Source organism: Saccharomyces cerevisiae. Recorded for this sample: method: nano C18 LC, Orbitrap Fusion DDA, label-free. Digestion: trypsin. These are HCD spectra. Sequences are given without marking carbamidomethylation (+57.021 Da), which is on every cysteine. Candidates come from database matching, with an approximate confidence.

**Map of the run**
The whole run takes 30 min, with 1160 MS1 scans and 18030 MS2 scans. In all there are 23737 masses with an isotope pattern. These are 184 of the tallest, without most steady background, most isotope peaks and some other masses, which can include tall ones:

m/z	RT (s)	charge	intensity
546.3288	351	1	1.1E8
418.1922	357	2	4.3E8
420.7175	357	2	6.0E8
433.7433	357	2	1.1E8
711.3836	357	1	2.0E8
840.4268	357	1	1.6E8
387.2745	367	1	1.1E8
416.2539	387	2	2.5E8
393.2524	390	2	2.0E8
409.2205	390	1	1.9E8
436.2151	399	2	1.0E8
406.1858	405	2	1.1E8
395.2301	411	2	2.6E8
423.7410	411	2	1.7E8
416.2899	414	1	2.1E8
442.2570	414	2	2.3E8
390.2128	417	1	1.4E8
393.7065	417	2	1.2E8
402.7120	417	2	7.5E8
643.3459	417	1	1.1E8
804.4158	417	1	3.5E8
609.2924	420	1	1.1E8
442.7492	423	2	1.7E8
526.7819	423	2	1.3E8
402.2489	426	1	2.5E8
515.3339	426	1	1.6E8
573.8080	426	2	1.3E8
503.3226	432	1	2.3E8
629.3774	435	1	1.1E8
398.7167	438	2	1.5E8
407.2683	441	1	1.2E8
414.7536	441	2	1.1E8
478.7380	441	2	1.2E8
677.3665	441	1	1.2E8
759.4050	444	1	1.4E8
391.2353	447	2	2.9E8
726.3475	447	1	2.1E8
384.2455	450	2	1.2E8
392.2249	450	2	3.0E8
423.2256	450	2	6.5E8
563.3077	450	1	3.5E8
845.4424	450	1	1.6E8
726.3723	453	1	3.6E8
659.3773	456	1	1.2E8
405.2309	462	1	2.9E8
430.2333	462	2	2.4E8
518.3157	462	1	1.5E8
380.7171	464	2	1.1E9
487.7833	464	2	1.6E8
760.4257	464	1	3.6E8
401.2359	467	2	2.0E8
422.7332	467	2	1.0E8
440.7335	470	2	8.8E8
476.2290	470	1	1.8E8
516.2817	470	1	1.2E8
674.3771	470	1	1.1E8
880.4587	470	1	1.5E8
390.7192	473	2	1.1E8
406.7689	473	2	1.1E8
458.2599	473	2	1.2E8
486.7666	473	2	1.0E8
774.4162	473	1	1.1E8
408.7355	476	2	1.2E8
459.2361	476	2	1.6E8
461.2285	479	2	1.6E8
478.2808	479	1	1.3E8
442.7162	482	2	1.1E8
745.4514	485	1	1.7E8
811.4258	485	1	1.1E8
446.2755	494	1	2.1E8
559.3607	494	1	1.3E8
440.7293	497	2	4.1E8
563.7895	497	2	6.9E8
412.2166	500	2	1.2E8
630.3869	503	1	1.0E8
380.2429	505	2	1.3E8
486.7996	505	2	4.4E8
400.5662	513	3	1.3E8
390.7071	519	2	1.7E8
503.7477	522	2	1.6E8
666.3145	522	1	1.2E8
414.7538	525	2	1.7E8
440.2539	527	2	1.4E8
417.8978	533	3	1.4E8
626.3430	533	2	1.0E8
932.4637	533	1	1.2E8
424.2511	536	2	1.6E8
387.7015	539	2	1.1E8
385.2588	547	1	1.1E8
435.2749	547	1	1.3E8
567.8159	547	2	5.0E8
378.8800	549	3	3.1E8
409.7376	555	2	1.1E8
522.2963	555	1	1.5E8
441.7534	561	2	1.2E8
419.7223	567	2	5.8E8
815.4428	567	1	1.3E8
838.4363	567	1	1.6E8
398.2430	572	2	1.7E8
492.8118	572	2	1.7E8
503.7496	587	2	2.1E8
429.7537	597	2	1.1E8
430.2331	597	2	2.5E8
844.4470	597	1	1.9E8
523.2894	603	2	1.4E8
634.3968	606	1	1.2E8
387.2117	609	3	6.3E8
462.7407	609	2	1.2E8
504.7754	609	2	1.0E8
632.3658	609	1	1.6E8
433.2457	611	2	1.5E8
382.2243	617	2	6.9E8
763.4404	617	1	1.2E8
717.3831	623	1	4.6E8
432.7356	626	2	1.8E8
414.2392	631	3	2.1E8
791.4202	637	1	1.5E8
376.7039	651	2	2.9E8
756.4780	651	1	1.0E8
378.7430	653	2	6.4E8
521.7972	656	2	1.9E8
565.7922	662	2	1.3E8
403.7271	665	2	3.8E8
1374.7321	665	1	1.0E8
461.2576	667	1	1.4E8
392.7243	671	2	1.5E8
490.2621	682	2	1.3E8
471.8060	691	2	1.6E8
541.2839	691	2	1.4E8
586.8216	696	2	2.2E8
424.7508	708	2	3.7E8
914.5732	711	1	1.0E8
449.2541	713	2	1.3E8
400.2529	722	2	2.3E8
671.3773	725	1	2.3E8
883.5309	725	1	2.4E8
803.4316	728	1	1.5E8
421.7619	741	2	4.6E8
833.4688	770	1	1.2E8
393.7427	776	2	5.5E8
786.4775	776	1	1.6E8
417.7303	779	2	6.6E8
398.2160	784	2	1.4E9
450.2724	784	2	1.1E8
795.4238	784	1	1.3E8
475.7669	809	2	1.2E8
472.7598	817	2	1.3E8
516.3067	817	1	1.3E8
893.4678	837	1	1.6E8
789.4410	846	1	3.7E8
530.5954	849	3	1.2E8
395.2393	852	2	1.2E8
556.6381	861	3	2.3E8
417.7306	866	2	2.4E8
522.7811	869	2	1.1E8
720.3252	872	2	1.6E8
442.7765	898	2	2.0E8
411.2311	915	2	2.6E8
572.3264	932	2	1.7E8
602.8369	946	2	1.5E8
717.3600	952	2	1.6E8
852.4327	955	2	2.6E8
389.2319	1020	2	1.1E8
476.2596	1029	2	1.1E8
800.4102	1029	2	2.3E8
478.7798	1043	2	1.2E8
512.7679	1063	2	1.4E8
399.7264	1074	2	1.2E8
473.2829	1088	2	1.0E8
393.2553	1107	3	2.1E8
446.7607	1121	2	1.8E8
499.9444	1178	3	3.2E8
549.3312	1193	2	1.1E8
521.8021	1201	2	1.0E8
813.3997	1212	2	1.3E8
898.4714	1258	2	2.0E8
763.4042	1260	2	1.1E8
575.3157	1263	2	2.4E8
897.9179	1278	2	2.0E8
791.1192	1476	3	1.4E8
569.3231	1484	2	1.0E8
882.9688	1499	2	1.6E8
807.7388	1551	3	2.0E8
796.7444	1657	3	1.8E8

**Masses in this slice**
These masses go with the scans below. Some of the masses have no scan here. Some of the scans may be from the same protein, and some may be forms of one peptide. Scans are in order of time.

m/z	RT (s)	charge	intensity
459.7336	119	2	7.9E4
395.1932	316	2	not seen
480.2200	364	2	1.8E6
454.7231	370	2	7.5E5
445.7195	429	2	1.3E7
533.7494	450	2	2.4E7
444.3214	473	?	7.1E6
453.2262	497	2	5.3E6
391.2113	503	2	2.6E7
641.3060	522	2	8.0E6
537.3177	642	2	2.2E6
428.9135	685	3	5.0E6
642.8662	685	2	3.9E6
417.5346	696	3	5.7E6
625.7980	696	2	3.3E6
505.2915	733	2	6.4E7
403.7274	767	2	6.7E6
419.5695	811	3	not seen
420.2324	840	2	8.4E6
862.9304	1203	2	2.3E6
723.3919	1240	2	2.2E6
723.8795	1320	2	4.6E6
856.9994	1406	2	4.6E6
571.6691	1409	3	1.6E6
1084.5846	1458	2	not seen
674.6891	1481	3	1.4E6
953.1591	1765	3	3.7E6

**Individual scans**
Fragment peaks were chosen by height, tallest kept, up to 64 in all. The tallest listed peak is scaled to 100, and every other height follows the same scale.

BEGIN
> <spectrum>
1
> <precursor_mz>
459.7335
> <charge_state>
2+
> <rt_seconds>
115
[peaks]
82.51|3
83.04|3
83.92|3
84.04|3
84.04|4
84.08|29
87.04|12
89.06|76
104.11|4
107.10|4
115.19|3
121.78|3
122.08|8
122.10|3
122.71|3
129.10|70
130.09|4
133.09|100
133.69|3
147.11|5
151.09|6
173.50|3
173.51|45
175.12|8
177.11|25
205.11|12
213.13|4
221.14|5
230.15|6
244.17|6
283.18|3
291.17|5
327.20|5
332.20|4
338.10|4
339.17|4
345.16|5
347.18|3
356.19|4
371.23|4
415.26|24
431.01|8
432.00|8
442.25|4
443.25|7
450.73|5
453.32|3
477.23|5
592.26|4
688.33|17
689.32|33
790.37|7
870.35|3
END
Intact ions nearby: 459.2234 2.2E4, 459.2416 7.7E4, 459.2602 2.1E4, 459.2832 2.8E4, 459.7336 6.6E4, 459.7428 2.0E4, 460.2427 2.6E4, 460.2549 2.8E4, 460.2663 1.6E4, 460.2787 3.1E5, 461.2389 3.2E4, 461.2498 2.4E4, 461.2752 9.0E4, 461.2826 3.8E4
Sequence: KTPN(+0.98)GEGSK, 90%
Protein: Small ribosomal subunit protein uS10 (RPS20, P38701)
Fragment assignments:
147.11 → y1
291.17 → y3
477.23 → y5
592.26 → y6
689.32 → y7
345.16 → y7(2+)
790.37 → y8
230.15 → b2
327.20 → b3
129.10 → y1-H2O
130.09 → y1-NH3
213.13 → b2-NH3
450.73 → precursor-H2O(2+)
84.04 → imm(E-H2O)
84.08 → imm(K-NH3)

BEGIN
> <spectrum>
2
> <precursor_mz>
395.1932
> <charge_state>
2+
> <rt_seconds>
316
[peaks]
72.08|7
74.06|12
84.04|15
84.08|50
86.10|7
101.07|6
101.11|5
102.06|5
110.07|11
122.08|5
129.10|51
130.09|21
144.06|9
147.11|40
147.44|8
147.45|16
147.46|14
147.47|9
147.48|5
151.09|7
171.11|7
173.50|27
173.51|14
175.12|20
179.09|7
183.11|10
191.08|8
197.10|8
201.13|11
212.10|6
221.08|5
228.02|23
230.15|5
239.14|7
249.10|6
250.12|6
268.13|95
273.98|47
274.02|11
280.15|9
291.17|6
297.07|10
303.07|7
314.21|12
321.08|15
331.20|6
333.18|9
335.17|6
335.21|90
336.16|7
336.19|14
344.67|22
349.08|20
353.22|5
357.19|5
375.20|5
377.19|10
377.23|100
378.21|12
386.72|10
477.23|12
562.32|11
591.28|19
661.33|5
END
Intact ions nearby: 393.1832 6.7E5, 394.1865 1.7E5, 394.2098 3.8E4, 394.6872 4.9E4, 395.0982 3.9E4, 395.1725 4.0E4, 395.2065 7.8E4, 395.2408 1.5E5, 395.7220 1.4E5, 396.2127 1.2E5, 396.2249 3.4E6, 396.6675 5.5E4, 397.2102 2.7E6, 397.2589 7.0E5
Compared with scan 1, this peptide measures about 129.08 Da lighter. The peaks in common include that scan's y1, y3 and y5.
Sequence: TPNGEGSK, 90%
Protein: Small ribosomal subunit protein uS10 (RPS20, P38701)
Fragment assignments:
147.11 → y1
291.17 → y3
477.23 → y5
591.28 → y6
344.67 → y7(2+)
129.10 → y1-H2O
130.09 → y1-NH3
336.16 → y7-NH3(2+)
74.06 → a1
171.11 → a2
84.04 → imm(E-H2O)
84.08 → imm(K-NH3)
101.11 → imm(K)
102.06 → imm(E)

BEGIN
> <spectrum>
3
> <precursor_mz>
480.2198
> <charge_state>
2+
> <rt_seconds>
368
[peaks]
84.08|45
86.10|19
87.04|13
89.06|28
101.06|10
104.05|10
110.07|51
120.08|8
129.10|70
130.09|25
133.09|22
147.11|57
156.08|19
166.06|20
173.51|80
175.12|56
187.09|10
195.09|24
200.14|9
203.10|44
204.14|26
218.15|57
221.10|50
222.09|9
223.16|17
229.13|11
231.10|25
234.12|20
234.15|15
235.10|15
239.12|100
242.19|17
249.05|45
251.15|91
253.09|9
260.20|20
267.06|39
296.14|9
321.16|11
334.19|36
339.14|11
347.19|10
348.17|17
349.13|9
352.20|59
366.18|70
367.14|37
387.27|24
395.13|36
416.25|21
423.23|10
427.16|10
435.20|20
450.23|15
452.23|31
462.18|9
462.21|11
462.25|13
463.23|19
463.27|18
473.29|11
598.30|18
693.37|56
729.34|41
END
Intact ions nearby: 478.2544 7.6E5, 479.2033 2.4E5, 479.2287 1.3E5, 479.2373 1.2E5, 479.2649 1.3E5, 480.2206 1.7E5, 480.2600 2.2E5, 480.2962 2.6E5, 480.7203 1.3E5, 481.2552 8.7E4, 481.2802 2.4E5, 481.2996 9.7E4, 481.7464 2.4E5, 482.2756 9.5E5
Sequence: TEMGQHEK, 85%
Protein: Hydroxymethylpyrimidine/phosphomethylpyrimidine kinase THI20 (THI20, Q08224)
Fragment assignments:
147.11 → y1
598.30 → y5
729.34 → y6
231.10 → b2
129.10 → y1-H2O
130.09 → y1-NH3
203.10 → a2
84.08 → imm(K-NH3)
104.05 → imm(M)
110.07 → imm(H)

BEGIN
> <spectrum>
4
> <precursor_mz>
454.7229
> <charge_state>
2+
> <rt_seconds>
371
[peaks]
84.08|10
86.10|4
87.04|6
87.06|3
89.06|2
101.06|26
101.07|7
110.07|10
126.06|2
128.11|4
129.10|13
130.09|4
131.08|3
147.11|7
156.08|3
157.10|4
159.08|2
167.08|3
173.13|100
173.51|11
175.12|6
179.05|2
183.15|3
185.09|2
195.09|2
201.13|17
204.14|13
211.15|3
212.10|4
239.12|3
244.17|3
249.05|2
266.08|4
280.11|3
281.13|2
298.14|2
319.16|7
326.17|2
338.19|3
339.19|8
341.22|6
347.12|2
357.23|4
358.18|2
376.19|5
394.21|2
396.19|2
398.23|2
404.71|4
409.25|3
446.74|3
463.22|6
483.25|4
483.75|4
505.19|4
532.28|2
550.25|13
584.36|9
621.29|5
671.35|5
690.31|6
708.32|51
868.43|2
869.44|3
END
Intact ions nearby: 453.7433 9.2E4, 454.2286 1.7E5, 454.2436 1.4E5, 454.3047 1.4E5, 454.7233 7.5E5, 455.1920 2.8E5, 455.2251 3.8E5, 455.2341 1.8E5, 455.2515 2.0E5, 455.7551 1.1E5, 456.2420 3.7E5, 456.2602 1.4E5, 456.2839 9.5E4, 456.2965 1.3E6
Sequence: TVSTDSGNK, 90%
Protein: Uncharacterized protein IRC10 (IRC10, Q08118)
Fragment assignments:
147.11 → y1
621.29 → y6
708.32 → y7
201.13 → b2
129.10 → y1-H2O
130.09 → y1-NH3
690.31 → y7-H2O
173.13 → a2
84.08 → imm(K-NH3)
87.06 → imm(N)

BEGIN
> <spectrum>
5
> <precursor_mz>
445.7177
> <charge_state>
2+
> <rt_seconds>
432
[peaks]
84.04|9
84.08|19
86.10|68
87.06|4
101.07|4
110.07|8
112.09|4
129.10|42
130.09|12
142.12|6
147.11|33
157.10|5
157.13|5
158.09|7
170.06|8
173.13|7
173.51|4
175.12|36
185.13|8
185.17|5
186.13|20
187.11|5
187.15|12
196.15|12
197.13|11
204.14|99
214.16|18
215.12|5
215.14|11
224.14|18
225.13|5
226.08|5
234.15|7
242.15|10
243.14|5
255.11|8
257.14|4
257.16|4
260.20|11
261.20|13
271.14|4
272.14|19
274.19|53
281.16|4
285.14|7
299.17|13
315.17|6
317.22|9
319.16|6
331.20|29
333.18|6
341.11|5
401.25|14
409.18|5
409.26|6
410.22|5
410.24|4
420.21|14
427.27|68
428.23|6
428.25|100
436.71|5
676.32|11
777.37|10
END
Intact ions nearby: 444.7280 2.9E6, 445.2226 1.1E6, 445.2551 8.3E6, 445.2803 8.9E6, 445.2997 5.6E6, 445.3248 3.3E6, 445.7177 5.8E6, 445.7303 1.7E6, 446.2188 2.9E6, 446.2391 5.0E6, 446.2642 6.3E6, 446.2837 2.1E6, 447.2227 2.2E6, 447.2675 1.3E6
Sequence: QNDITDGK, 99%
Protein: Small ribosomal subunit protein uS13A (RPS18A, P0CX55)
Fragment assignments:
147.11 → y1
204.14 → y2
319.16 → y3
420.21 → y4
129.10 → y1-H2O
130.09 → y1-NH3
186.13 → y2-H2O
187.11 → y2-NH3
226.08 → b2-NH3
341.11 → b3-NH3
101.07 → a1
215.12 → a2
436.71 → precursor-H2O(2+)
84.04 → imm(Q-NH3)
84.08 → imm(K-NH3)
86.10 → imm(L/I)
87.06 → imm(N)

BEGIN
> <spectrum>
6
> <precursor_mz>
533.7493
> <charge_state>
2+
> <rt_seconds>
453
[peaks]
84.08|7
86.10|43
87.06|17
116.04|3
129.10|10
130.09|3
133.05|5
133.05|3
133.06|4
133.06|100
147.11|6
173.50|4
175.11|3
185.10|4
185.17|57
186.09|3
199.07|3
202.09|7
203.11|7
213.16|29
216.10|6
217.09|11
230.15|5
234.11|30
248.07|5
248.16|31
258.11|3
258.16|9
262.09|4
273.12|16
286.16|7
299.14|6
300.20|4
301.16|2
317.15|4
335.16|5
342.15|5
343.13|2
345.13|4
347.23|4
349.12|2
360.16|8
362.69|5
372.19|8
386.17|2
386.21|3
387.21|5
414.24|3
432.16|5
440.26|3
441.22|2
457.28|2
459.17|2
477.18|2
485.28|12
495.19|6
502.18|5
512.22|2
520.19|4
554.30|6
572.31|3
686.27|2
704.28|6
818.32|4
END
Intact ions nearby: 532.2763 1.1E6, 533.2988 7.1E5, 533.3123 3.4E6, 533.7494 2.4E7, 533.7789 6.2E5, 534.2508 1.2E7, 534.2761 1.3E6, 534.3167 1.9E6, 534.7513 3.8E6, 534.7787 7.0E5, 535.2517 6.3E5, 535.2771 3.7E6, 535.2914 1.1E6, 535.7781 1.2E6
Sequence: IVSNASCTTN, 99%
Protein: Glyceraldehyde-3-phosphate dehydrogenase 3 (TDH3, P00359) (or a close relative)
Fragment assignments:
133.06 → y1
234.11 → y2
335.16 → y3
495.19 → y4
213.16 → b2
300.20 → b3
414.24 → b4
485.28 → b5
572.31 → b6
116.04 → y1-NH3
216.10 → y2-H2O
217.09 → y2-NH3
317.15 → y3-H2O
477.18 → y4-H2O
554.30 → b6-H2O
185.17 → a2
457.28 → a5
175.11 → internal TT-CO
185.10 → internal TT-H2O
186.09 → internal NA
202.09 → internal SN
203.11 → internal TT
248.07 → internal SC
262.09 → internal CT
273.12 → internal SNA
301.16 → internal VSN
349.12 → internal SCT
360.16 → internal SNAS
372.19 → internal VSNA
86.10 → imm(L/I)
87.06 → imm(N)
133.05 → imm(C(cam))

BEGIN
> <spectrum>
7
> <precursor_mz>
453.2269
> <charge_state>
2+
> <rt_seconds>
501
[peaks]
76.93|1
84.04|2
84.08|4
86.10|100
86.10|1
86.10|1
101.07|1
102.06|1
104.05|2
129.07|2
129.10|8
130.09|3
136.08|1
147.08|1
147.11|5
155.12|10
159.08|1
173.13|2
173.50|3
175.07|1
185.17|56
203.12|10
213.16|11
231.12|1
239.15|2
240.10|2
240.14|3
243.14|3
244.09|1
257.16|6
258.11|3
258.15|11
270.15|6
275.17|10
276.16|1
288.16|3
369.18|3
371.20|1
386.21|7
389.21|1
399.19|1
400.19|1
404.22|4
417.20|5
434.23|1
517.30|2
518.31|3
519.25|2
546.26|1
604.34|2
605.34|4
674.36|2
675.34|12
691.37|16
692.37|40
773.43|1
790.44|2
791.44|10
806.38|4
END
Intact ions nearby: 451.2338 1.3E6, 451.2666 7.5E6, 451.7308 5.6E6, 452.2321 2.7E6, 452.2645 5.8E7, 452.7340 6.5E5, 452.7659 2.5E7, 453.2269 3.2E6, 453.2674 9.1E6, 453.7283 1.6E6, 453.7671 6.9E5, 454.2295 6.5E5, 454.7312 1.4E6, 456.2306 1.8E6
Sequence: VMGVNEEK, 75%
Protein: Glyceraldehyde-3-phosphate dehydrogenase 3 (TDH3, P00359) (or a close relative), if the peptide is right
Fragment assignments:
147.11 → y1
276.16 → y2
519.25 → y4
675.34 → y6
806.38 → y7
231.12 → b2
129.10 → y1-H2O
130.09 → y1-NH3
258.15 → y2-H2O
203.12 → a2
84.04 → imm(E-H2O)
84.08 → imm(K-NH3)
102.06 → imm(E)
104.05 → imm(M)

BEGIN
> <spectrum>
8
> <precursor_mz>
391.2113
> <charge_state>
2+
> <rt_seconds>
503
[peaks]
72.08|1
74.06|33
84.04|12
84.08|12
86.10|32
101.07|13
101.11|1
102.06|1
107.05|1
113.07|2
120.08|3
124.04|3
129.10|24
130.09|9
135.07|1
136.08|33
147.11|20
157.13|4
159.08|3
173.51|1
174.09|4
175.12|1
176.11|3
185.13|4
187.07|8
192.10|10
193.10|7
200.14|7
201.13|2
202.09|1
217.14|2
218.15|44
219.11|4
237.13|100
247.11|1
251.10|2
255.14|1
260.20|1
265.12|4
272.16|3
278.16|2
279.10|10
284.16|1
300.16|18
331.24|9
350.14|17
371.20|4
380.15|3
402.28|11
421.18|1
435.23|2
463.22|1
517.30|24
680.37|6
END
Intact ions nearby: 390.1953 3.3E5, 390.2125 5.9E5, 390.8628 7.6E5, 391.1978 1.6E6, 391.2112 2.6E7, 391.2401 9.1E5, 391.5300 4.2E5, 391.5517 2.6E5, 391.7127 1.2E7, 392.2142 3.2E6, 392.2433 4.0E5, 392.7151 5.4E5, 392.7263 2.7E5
Sequence: TYDAIAK, 99%
Protein: Glycerol-1-phosphate phosphohydrolase 1 (GPP1, P41277)
Fragment assignments:
147.11 → y1
218.15 → y2
331.24 → y3
402.28 → y4
517.30 → y5
680.37 → y6
265.12 → b2
380.15 → b3
129.10 → y1-H2O
130.09 → y1-NH3
200.14 → y2-H2O
201.13 → y2-NH3
247.11 → b2-H2O
74.06 → a1
237.13 → a2
157.13 → internal AI-CO
159.08 → internal DA-CO
185.13 → internal AI
187.07 → internal DA
251.10 → internal YD-CO
279.10 → internal YD
300.16 → internal DAI
350.14 → internal YDA
371.20 → internal DAIA
463.22 → internal YDAI
84.08 → imm(K-NH3)
86.10 → imm(L/I)
101.11 → imm(K)
136.08 → imm(Y)

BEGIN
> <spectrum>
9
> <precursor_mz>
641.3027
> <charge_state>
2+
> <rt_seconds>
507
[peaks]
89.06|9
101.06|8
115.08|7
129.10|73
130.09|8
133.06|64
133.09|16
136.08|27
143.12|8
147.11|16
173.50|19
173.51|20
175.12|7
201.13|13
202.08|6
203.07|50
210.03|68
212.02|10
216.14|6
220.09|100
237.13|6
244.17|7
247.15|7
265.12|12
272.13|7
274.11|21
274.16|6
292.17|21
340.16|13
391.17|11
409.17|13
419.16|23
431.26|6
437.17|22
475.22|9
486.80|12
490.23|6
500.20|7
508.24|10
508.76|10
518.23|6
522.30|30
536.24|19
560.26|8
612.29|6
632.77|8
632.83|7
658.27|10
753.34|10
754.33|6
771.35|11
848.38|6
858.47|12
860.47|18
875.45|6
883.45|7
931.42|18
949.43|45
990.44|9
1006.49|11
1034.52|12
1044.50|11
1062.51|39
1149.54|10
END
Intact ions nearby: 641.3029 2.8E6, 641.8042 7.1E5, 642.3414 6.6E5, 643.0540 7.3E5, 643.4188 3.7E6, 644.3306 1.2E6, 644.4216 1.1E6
Sequence: KYPNQCGTISN, 99%
Protein: Glucan 1,3-beta-glucosidase I/II (EXG1, P23776)
Fragment assignments:
133.06 → y1
220.09 → y2
990.44 → y9
292.17 → b2
848.38 → b7
949.43 → b8
475.22 → b8(2+)
1062.51 → b9
1149.54 → b10
202.08 → y2-H2O
203.07 → y2-NH3
274.16 → b2-H2O
931.42 → b8-H2O
1044.50 → b9-H2O
1034.52 → a9
340.16 → internal PNQ
500.20 → internal PNQC
658.27 → internal PNQCGT
136.08 → imm(Y)

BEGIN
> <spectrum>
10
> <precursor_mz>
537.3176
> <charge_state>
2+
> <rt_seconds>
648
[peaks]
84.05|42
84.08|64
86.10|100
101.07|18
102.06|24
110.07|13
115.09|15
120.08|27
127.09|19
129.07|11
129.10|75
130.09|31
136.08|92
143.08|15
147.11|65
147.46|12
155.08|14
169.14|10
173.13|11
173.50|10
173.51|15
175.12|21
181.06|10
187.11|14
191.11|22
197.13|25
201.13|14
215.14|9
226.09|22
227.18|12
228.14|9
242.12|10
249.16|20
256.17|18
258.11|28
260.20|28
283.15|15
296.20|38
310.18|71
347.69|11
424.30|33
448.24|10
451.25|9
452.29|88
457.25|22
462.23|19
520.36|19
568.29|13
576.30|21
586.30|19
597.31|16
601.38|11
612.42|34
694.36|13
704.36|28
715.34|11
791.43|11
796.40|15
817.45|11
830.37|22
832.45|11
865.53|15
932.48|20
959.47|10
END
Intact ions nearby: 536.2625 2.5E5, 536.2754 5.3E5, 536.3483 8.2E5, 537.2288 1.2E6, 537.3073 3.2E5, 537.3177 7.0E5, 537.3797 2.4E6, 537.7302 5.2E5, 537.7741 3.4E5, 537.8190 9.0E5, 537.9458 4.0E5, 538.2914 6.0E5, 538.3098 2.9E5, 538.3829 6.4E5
Sequence: not identified

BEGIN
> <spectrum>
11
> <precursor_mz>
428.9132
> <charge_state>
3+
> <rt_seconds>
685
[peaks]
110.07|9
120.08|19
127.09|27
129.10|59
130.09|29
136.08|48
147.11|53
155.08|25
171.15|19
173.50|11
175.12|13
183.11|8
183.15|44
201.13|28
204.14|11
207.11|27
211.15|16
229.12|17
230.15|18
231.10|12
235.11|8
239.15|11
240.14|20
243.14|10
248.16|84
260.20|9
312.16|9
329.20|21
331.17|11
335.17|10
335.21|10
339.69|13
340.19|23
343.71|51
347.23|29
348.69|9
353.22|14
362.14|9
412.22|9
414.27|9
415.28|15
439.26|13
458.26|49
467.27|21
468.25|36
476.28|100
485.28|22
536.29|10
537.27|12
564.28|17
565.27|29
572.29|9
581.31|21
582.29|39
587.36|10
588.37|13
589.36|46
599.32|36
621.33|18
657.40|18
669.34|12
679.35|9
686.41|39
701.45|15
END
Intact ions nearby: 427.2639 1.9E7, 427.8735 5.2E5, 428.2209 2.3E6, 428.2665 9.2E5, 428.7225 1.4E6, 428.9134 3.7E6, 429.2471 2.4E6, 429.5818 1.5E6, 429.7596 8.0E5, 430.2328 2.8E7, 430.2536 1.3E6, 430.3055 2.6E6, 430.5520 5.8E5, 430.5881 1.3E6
Sequence: QKLDNPIEVTK, 99%
Protein: Glycine--tRNA ligase 1, mitochondrial (GRS1, P38088)
Fragment assignments:
147.11 → y1
248.16 → y2
347.23 → y3
476.28 → y4
589.36 → y5
686.41 → y6
343.71 → y6(2+)
599.32 → b5
348.69 → b6(2+)
129.10 → y1-H2O
130.09 → y1-NH3
230.15 → y2-H2O
458.26 → y4-H2O
239.15 → b2-H2O
240.14 → b2-NH3
120.08 → b2-H2O(2+)
353.22 → b3-NH3
467.27 → b4-H2O
468.25 → b4-NH3
581.31 → b5-H2O
582.29 → b5-NH3
679.35 → b6-NH3
339.69 → b6-H2O(2+)
183.11 → internal VT-H2O
183.15 → internal PI-CO
201.13 → internal VT
211.15 → internal PI
229.12 → internal LD
243.14 → internal IE
340.19 → internal PIE
439.26 → internal PIEV

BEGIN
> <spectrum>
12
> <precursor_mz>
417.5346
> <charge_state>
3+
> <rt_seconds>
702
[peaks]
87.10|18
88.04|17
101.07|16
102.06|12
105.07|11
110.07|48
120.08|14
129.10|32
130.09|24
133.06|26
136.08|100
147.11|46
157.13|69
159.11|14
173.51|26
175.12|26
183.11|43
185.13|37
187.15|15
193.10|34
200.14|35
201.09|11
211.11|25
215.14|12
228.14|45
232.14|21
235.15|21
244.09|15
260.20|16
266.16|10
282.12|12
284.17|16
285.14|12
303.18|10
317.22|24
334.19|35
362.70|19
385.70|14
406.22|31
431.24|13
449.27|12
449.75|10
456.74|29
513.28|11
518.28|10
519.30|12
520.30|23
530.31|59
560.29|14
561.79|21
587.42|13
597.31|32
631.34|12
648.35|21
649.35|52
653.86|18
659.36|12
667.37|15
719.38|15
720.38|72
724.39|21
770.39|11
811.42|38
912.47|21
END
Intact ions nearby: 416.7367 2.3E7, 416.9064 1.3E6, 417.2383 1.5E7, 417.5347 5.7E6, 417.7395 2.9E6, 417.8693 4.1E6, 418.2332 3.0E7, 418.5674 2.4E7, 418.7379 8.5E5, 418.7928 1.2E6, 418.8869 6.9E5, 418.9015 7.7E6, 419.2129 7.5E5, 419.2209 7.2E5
Sequence: DQGYQVEFHK, 99%
Protein: D-3-phosphoglycerate dehydrogenase 2 (SER33, P40510)
Fragment assignments:
147.11 → y1
284.17 → y2
431.24 → y3
560.29 → y4
659.36 → y5
244.09 → b2
129.10 → y1-H2O
130.09 → y1-NH3
266.16 → y2-H2O
770.39 → y6-NH3
385.70 → y6-NH3(2+)
88.04 → a1
101.07 → imm(Q)
102.06 → imm(E)
110.07 → imm(H)
120.08 → imm(F)
136.08 → imm(Y)

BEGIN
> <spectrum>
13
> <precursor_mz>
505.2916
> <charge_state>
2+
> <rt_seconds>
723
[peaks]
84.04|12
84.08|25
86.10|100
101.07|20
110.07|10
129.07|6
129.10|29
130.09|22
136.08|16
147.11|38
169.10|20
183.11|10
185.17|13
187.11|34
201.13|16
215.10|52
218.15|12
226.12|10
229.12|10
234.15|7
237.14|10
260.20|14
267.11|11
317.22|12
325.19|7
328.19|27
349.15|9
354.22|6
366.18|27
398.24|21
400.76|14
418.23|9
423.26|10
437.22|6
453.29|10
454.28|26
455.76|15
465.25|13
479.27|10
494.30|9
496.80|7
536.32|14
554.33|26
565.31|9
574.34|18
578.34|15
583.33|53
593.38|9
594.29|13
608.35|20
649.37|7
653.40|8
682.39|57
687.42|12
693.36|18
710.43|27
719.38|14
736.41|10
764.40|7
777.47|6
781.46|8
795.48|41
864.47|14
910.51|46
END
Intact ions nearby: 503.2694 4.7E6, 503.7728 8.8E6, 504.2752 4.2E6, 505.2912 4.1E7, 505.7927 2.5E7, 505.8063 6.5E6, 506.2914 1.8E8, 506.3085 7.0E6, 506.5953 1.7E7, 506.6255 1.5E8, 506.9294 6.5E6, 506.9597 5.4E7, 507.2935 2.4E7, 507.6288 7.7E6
Sequence: VDLVEHVAK, 99%
Protein: Glyceraldehyde-3-phosphate dehydrogenase 3 (TDH3, P00359) (or a close relative)
Fragment assignments:
147.11 → y1
218.15 → y2
317.22 → y3
454.28 → y4
583.33 → y5
682.39 → y6
795.48 → y7
398.24 → y7(2+)
910.51 → y8
455.76 → y8(2+)
215.10 → b2
328.19 → b3
693.36 → b6
129.10 → y1-H2O
130.09 → y1-NH3
201.13 → y2-NH3
565.31 → y5-H2O
777.47 → y7-H2O
187.11 → a2
229.12 → internal DL
237.14 → internal HV
267.11 → internal EH
366.18 → internal VEH
437.22 → internal EHVA
465.25 → internal VEHV
479.27 → internal LVEH
84.04 → imm(E-H2O)
84.08 → imm(K-NH3)
86.10 → imm(L/I)
110.07 → imm(H)

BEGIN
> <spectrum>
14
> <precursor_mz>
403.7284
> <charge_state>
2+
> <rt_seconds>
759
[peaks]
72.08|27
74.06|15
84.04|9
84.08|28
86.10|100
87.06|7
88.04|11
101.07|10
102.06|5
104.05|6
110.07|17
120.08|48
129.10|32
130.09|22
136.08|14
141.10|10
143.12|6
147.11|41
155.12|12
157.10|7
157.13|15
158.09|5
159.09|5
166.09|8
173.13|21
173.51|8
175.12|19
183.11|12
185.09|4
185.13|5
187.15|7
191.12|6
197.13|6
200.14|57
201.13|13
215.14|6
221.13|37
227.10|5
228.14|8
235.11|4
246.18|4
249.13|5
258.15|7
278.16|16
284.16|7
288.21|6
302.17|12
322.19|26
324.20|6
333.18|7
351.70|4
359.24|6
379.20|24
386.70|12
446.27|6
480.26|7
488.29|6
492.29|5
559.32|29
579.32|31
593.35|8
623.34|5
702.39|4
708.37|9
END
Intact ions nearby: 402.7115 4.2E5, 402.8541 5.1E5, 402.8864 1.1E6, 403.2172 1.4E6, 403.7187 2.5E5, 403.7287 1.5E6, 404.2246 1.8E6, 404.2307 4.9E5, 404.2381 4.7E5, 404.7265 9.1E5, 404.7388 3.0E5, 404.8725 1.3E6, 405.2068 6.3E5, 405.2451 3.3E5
Sequence: NISITMK, 99%
Protein: Fimbrin (SAC6, P32599)
Fragment assignments:
147.11 → y1
278.16 → y2
379.20 → y3
492.29 → y4
579.32 → y5
228.14 → b2
129.10 → y1-H2O
130.09 → y1-NH3
87.06 → a1
200.14 → a2
284.16 → internal SIT-H2O
302.17 → internal SIT
74.06 → imm(T)
84.08 → imm(K-NH3)
86.10 → imm(L/I)
104.05 → imm(M)

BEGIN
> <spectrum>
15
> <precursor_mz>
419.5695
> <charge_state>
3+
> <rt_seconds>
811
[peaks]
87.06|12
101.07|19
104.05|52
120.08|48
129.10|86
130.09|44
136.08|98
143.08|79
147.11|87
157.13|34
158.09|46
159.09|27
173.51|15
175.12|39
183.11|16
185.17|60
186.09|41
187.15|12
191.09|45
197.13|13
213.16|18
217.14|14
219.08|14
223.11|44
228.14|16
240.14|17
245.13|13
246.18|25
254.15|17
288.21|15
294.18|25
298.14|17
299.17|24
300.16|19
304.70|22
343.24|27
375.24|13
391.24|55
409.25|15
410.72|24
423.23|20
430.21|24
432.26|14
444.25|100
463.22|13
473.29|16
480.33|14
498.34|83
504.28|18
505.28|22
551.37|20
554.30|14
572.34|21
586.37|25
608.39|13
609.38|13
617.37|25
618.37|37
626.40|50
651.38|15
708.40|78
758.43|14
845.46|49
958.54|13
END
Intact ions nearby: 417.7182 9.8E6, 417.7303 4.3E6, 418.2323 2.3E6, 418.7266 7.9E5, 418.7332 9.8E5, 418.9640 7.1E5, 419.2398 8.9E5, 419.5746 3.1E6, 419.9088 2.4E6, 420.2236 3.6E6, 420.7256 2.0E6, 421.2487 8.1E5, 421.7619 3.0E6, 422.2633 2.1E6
Sequence: no peptide assigned

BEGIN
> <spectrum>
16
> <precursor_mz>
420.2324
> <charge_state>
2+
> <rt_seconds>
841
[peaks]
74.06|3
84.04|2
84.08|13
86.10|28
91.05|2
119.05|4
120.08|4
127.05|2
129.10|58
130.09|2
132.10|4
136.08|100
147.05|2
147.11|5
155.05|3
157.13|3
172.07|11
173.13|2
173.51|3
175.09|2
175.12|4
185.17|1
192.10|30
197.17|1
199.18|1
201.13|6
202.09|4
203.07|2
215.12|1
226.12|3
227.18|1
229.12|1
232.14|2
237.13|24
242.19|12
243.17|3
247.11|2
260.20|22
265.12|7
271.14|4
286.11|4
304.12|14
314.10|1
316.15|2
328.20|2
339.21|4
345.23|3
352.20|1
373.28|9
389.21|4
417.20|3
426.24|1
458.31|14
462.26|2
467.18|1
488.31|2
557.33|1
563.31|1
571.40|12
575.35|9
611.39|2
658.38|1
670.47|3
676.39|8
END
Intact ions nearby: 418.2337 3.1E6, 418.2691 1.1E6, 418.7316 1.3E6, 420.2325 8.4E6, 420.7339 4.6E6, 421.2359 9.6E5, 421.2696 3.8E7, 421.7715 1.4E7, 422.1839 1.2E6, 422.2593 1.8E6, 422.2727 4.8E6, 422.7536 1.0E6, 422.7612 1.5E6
Sequence: YTSDLKI, 99%
Protein: Glyceraldehyde-3-phosphate dehydrogenase 3 (TDH3, P00359) (or a close relative)
Fragment assignments:
132.10 → y1
260.20 → y2
373.28 → y3
488.31 → y4
575.35 → y5
676.39 → y6
265.12 → b2
467.18 → b4
242.19 → y2-H2O
243.17 → y2-NH3
557.33 → y5-H2O
658.38 → y6-H2O
247.11 → b2-H2O
237.13 → a2
201.13 → internal DL-CO
203.07 → internal SD
229.12 → internal DL
286.11 → internal TSD-H2O
304.12 → internal TSD
316.15 → internal SDL
417.20 → internal TSDL
74.06 → imm(T)
84.08 → imm(K-NH3)
86.10 → imm(L/I)
136.08 → imm(Y)

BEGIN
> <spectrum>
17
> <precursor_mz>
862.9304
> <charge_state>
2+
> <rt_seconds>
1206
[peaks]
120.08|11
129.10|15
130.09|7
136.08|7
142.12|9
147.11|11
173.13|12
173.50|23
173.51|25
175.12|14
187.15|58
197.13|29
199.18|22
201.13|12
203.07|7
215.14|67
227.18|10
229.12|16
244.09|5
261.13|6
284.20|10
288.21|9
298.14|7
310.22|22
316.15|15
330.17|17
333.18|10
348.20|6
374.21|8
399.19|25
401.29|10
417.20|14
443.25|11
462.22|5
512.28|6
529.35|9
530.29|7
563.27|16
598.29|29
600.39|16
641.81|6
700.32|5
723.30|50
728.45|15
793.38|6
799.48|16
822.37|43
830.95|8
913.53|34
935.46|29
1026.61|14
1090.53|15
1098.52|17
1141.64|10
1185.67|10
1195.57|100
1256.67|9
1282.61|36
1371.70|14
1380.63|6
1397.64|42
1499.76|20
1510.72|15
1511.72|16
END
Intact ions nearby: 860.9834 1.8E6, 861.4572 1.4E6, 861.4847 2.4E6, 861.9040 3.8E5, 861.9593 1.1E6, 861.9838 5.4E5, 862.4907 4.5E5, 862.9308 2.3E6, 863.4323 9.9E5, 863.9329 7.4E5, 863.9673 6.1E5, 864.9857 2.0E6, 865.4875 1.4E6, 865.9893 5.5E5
Sequence: ITIDSPYLVCTEGEK, 99%
Protein: Ribosome assembly factor MRT4 (MRT4, P33201)
Fragment assignments:
147.11 → y1
333.18 → y3
462.22 → y4
563.27 → y5
723.30 → y6
822.37 → y7
935.46 → y8
1098.52 → y9
1195.57 → y10
598.29 → y10(2+)
1282.61 → y11
641.81 → y11(2+)
1397.64 → y12
1510.72 → y13
215.14 → b2
443.25 → b4
530.29 → b5
129.10 → y1-H2O
130.09 → y1-NH3
316.15 → y3-NH3
197.13 → b2-H2O
310.22 → b3-H2O
512.28 → b5-H2O
187.15 → a2
201.13 → internal ID-CO
203.07 → internal DS
229.12 → internal ID
261.13 → internal PY
330.17 → internal TID
374.21 → internal PYL
417.20 → internal TIDS
136.08 → imm(Y)
1511.72 → y13 M+1

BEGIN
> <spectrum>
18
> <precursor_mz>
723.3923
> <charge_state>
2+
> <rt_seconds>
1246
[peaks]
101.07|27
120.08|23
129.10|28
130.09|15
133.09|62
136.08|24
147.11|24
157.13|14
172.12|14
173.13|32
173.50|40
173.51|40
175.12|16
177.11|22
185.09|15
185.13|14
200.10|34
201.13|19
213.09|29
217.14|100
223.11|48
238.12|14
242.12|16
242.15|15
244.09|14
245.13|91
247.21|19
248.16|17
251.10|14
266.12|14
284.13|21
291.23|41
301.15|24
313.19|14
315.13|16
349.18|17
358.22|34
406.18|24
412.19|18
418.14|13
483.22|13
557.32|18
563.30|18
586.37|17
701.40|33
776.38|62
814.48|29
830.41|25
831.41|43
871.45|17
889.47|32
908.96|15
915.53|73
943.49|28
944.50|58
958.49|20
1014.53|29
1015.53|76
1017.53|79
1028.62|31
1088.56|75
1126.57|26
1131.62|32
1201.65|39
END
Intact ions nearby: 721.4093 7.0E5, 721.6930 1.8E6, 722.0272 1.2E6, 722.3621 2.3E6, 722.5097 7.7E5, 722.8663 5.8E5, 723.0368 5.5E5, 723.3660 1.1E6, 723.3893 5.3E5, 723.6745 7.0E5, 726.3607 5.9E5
Sequence: MIIAGAIGQEISDK, 99%
Protein: 4-aminobutyrate aminotransferase (UGA1, P17649)
Fragment assignments:
147.11 → y1
349.18 → y3
776.38 → y7
889.47 → y8
1017.53 → y10
1088.56 → y11
1201.65 → y12
245.13 → b2
358.22 → b3
557.32 → b6
129.10 → y1-H2O
130.09 → y1-NH3
217.14 → a2
200.10 → internal AGA
242.15 → internal IAG
313.19 → internal IAGA
315.13 → internal GQE
101.07 → imm(Q)

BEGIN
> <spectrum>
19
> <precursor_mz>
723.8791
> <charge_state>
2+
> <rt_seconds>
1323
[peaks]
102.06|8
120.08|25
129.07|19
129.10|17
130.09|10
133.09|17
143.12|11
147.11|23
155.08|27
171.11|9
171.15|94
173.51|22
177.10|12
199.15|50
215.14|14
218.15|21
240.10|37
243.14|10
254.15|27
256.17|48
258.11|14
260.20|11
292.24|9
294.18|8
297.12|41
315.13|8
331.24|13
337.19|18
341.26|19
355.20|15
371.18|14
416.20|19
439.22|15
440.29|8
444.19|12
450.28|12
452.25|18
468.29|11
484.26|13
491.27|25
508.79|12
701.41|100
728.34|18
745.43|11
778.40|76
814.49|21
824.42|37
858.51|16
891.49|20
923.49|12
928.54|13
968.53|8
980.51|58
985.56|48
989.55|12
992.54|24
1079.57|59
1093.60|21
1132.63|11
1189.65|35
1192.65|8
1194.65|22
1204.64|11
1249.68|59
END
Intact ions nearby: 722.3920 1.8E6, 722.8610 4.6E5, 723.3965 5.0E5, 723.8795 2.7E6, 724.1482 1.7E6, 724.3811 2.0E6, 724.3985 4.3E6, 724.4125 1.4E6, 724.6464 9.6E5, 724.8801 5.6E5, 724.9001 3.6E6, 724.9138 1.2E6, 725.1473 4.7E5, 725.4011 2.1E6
Sequence: EQGFGNLPICIAK, 99%
Protein: C-1-tetrahydrofolate synthase, cytoplasmic (ADE3, P07245)
Fragment assignments:
147.11 → y1
218.15 → y2
331.24 → y3
491.27 → y4
701.41 → y6
814.49 → y7
928.54 → y8
985.56 → y9
1132.63 → y10
1189.65 → y11
258.11 → b2
315.13 → b3
129.10 → y1-H2O
130.09 → y1-NH3
968.53 → y9-NH3
240.10 → b2-H2O
297.12 → b3-H2O
444.19 → b4-H2O
728.34 → b7-H2O
102.06 → a1
371.18 → internal PIC
484.26 → internal LPIC
120.08 → imm(F)

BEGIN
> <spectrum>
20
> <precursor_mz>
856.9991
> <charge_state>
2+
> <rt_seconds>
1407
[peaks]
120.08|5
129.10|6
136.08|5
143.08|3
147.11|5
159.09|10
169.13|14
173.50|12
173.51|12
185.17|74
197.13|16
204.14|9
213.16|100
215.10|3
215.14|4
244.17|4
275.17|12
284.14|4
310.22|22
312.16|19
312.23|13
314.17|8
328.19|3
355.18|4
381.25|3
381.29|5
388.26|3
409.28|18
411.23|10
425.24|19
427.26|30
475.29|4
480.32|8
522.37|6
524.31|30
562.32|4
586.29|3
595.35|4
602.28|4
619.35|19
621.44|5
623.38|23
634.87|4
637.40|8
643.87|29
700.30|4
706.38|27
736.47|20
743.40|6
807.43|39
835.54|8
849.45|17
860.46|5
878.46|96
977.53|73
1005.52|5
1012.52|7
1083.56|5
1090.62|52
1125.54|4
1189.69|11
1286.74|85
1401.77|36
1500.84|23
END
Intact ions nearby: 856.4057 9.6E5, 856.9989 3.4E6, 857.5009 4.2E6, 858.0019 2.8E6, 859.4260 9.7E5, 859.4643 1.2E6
Sequence: LVVDPVLVATSGSSLAGK, 99%
Protein: Hydroxymethylpyrimidine/phosphomethylpyrimidine kinase THI20 (THI20, Q08224) (or a close relative)
Fragment assignments:
147.11 → y1
204.14 → y2
275.17 → y3
388.26 → y4
475.29 → y5
562.32 → y6
619.35 → y7
706.38 → y8
807.43 → y9
878.46 → y10
977.53 → y11
1090.62 → y12
1189.69 → y13
595.35 → y13(2+)
1286.74 → y14
643.87 → y14(2+)
1401.77 → y15
1500.84 → y16
213.16 → b2
312.23 → b3
427.26 → b4
524.31 → b5
623.38 → b6
736.47 → b7
835.54 → b8
129.10 → y1-H2O
860.46 → y10-H2O
634.87 → y14-H2O(2+)
185.17 → a2
169.13 → internal PV-CO
197.13 → internal PV
215.10 → internal VD
310.22 → internal PVL
312.16 → internal VDP
314.17 → internal VVD
409.28 → internal PVLV
411.23 → internal VVDP
425.24 → internal DPVL
480.32 → internal PVLVA

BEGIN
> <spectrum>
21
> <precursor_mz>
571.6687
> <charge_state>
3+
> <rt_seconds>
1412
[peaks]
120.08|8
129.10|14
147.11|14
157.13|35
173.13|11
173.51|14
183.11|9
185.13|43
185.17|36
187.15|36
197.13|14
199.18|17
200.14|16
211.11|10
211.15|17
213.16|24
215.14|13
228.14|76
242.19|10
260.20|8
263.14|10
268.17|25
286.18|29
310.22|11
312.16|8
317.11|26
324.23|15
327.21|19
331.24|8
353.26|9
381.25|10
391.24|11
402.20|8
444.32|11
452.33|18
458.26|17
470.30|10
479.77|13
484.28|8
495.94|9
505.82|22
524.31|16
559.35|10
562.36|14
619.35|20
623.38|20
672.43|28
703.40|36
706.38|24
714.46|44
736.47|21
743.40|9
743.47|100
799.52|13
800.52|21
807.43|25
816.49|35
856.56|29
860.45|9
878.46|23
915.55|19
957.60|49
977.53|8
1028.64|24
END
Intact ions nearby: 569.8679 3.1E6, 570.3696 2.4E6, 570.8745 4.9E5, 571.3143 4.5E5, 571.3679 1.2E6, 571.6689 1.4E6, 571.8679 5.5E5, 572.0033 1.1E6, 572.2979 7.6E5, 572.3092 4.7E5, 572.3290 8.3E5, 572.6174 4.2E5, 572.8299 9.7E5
Same neutral mass as scan 20, at another charge and at about the same time. Shared peaks include that scan's b6, b7, y1, y7, y8, y9, y10 and y11.
Sequence: LVVDPVLVATSGSSLAGK, 99%
Protein: Hydroxymethylpyrimidine/phosphomethylpyrimidine kinase THI20 (THI20, Q08224) (or a close relative)
Fragment assignments:
147.11 → y1
619.35 → y7
706.38 → y8
807.43 → y9
878.46 → y10
977.53 → y11
213.16 → b2
524.31 → b5
623.38 → b6
736.47 → b7
129.10 → y1-H2O
860.45 → y10-H2O
185.17 → a2
Further peaks fit a co-eluting peptide: IATIALDIALK, charge 2, m/z 571.37; its peaks: b2 185.13, y2 260.20, b3 286.18, y3 331.24, y4 444.32, b5 470.30, y5 559.35, y6 672.43, y7 743.47, y8 856.56, y9 957.60, y10 1028.64

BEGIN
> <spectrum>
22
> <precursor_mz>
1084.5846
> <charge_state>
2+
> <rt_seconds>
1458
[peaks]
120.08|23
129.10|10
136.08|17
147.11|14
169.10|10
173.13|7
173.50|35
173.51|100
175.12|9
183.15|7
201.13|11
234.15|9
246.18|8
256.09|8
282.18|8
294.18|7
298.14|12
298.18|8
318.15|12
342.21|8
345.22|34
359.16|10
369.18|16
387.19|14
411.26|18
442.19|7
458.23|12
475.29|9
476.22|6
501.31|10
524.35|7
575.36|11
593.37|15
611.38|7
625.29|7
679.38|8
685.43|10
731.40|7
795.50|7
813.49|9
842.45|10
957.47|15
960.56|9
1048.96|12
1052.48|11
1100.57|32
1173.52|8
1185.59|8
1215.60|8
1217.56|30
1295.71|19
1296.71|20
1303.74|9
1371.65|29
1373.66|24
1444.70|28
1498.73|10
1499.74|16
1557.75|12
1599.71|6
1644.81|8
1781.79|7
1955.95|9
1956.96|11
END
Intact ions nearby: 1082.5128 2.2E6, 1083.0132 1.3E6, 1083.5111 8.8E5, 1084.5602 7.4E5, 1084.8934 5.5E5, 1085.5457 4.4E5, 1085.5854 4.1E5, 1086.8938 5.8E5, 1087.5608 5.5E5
Sequence: LPTVLSIAGTDPSGGAGIEADVK, 90%
Protein: Hydroxymethylpyrimidine/phosphomethylpyrimidine kinase THI20 (THI20, Q08224)
Fragment assignments:
147.11 → y1
246.18 → y2
731.40 → y7
1100.57 → y12
1215.60 → y13
1373.66 → y15
1444.70 → y16
1644.81 → y18
411.26 → b4
524.35 → b5
611.38 → b6
795.50 → b8
129.10 → y1-H2O
294.18 → b3-H2O
593.37 → b6-H2O
183.15 → a2
298.18 → internal PTV

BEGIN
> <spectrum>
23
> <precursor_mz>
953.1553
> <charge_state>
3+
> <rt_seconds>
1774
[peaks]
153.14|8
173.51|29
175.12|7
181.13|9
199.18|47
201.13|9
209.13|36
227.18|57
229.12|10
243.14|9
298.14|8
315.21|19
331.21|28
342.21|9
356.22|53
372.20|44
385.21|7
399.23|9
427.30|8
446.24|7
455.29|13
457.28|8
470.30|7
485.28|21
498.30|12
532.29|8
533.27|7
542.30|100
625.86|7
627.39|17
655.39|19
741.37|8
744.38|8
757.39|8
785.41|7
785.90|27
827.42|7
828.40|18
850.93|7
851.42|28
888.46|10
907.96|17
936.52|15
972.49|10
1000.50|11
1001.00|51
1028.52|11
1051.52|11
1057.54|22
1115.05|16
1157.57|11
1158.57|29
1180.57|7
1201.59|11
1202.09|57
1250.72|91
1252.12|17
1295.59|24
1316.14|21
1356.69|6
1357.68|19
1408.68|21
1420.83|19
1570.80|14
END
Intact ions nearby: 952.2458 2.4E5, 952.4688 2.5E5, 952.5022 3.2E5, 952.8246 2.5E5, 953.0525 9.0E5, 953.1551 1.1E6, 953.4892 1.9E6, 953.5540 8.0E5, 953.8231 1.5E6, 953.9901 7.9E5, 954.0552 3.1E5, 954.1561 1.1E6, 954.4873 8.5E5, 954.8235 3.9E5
Sequence: LLEVSSDLGELMGGVSIESISHASN(+0.98)GVR, 98%
Protein: Pyridoxal 5'-phosphate synthase subunit SNZ1 (SNZ1, Q03148)
Fragment assignments:
175.12 → y1
331.21 → y3
446.24 → y4
533.27 → y5
741.37 → y7
828.40 → y8
1028.52 → y10
1157.57 → y11
1357.68 → y13
757.39 → y15(2+)
1570.80 → y16
785.90 → y16(2+)
851.42 → y17(2+)
907.96 → y18(2+)
972.49 → y19(2+)
1001.00 → y20(2+)
1057.54 → y21(2+)
1115.05 → y22(2+)
1158.57 → y23(2+)
1202.09 → y24(2+)
1316.14 → y26(2+)
227.18 → b2
356.22 → b3
455.29 → b4
744.38 → b7
199.18 → a2
427.30 → a4
201.13 → internal SI
229.12 → internal EV
243.14 → internal LE
342.21 → internal LEV

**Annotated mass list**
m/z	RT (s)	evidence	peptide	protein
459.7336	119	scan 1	KTPN(+0.98)GEGSK	RPS20
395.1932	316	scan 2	TPNGEGSK	RPS20
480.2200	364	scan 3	TEMGQHEK	THI20
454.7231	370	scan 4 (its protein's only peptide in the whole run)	TVSTDSGNK	IRC10 (rests on one peptide)
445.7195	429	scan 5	QNDITDGK	RPS18A
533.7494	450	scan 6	IVSNASCTTN	TDH3 (or a close relative)
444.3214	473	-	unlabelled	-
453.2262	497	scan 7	VMGVNEEK (uncertain)	TDH3 (or a close relative), if the peptide is right
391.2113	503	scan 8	TYDAIAK	GPP1
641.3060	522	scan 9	KYPNQCGTISN	EXG1
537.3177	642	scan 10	unlabelled	-
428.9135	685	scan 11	QKLDNPIEVTK	GRS1
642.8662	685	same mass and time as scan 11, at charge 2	QKLDNPIEVTK	GRS1
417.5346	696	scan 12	DQGYQVEFHK	SER33
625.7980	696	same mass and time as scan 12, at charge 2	DQGYQVEFHK	SER33
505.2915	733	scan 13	VDLVEHVAK	TDH3 (or a close relative)
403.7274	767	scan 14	NISITMK	SAC6
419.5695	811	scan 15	unlabelled	-
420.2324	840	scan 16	YTSDLKI	TDH3 (or a close relative)
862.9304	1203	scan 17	ITIDSPYLVCTEGEK	MRT4
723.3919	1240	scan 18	MIIAGAIGQEISDK	UGA1
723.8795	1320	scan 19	EQGFGNLPICIAK	ADE3
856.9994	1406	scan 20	LVVDPVLVATSGSSLAGK	THI20 (or a close relative)
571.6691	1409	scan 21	LVVDPVLVATSGSSLAGK	THI20 (or a close relative)
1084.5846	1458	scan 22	LPTVLSIAGTDPSGGAGIEADVK	THI20
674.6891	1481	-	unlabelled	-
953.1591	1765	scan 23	LLEVSSDLGELMGGVSIESISHASN(+0.98)GVR	SNZ1

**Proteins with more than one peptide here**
- Scans 1 and 2: 2 peptides of Small ribosomal subunit protein uS10 (RPS20, P38701). These scans cover residues 69-77 of its 121 residues.
- Scans 3, 20, 21 and 22: 3 peptides of Hydroxymethylpyrimidine/phosphomethylpyrimidine kinase THI20 (THI20, Q08224). These scans cover residues 23-45, 123-140 and 412-419 of its 551 residues. 1 of the peptides could also come from a close relative.
- Scans 6, 13 and 16: 3 peptides of Glyceraldehyde-3-phosphate dehydrogenase 3 (TDH3, P00359). These scans cover residues 138-153 and 323-331 of its 332 residues. Each could also come from a close relative. Scan 7 may belong here too.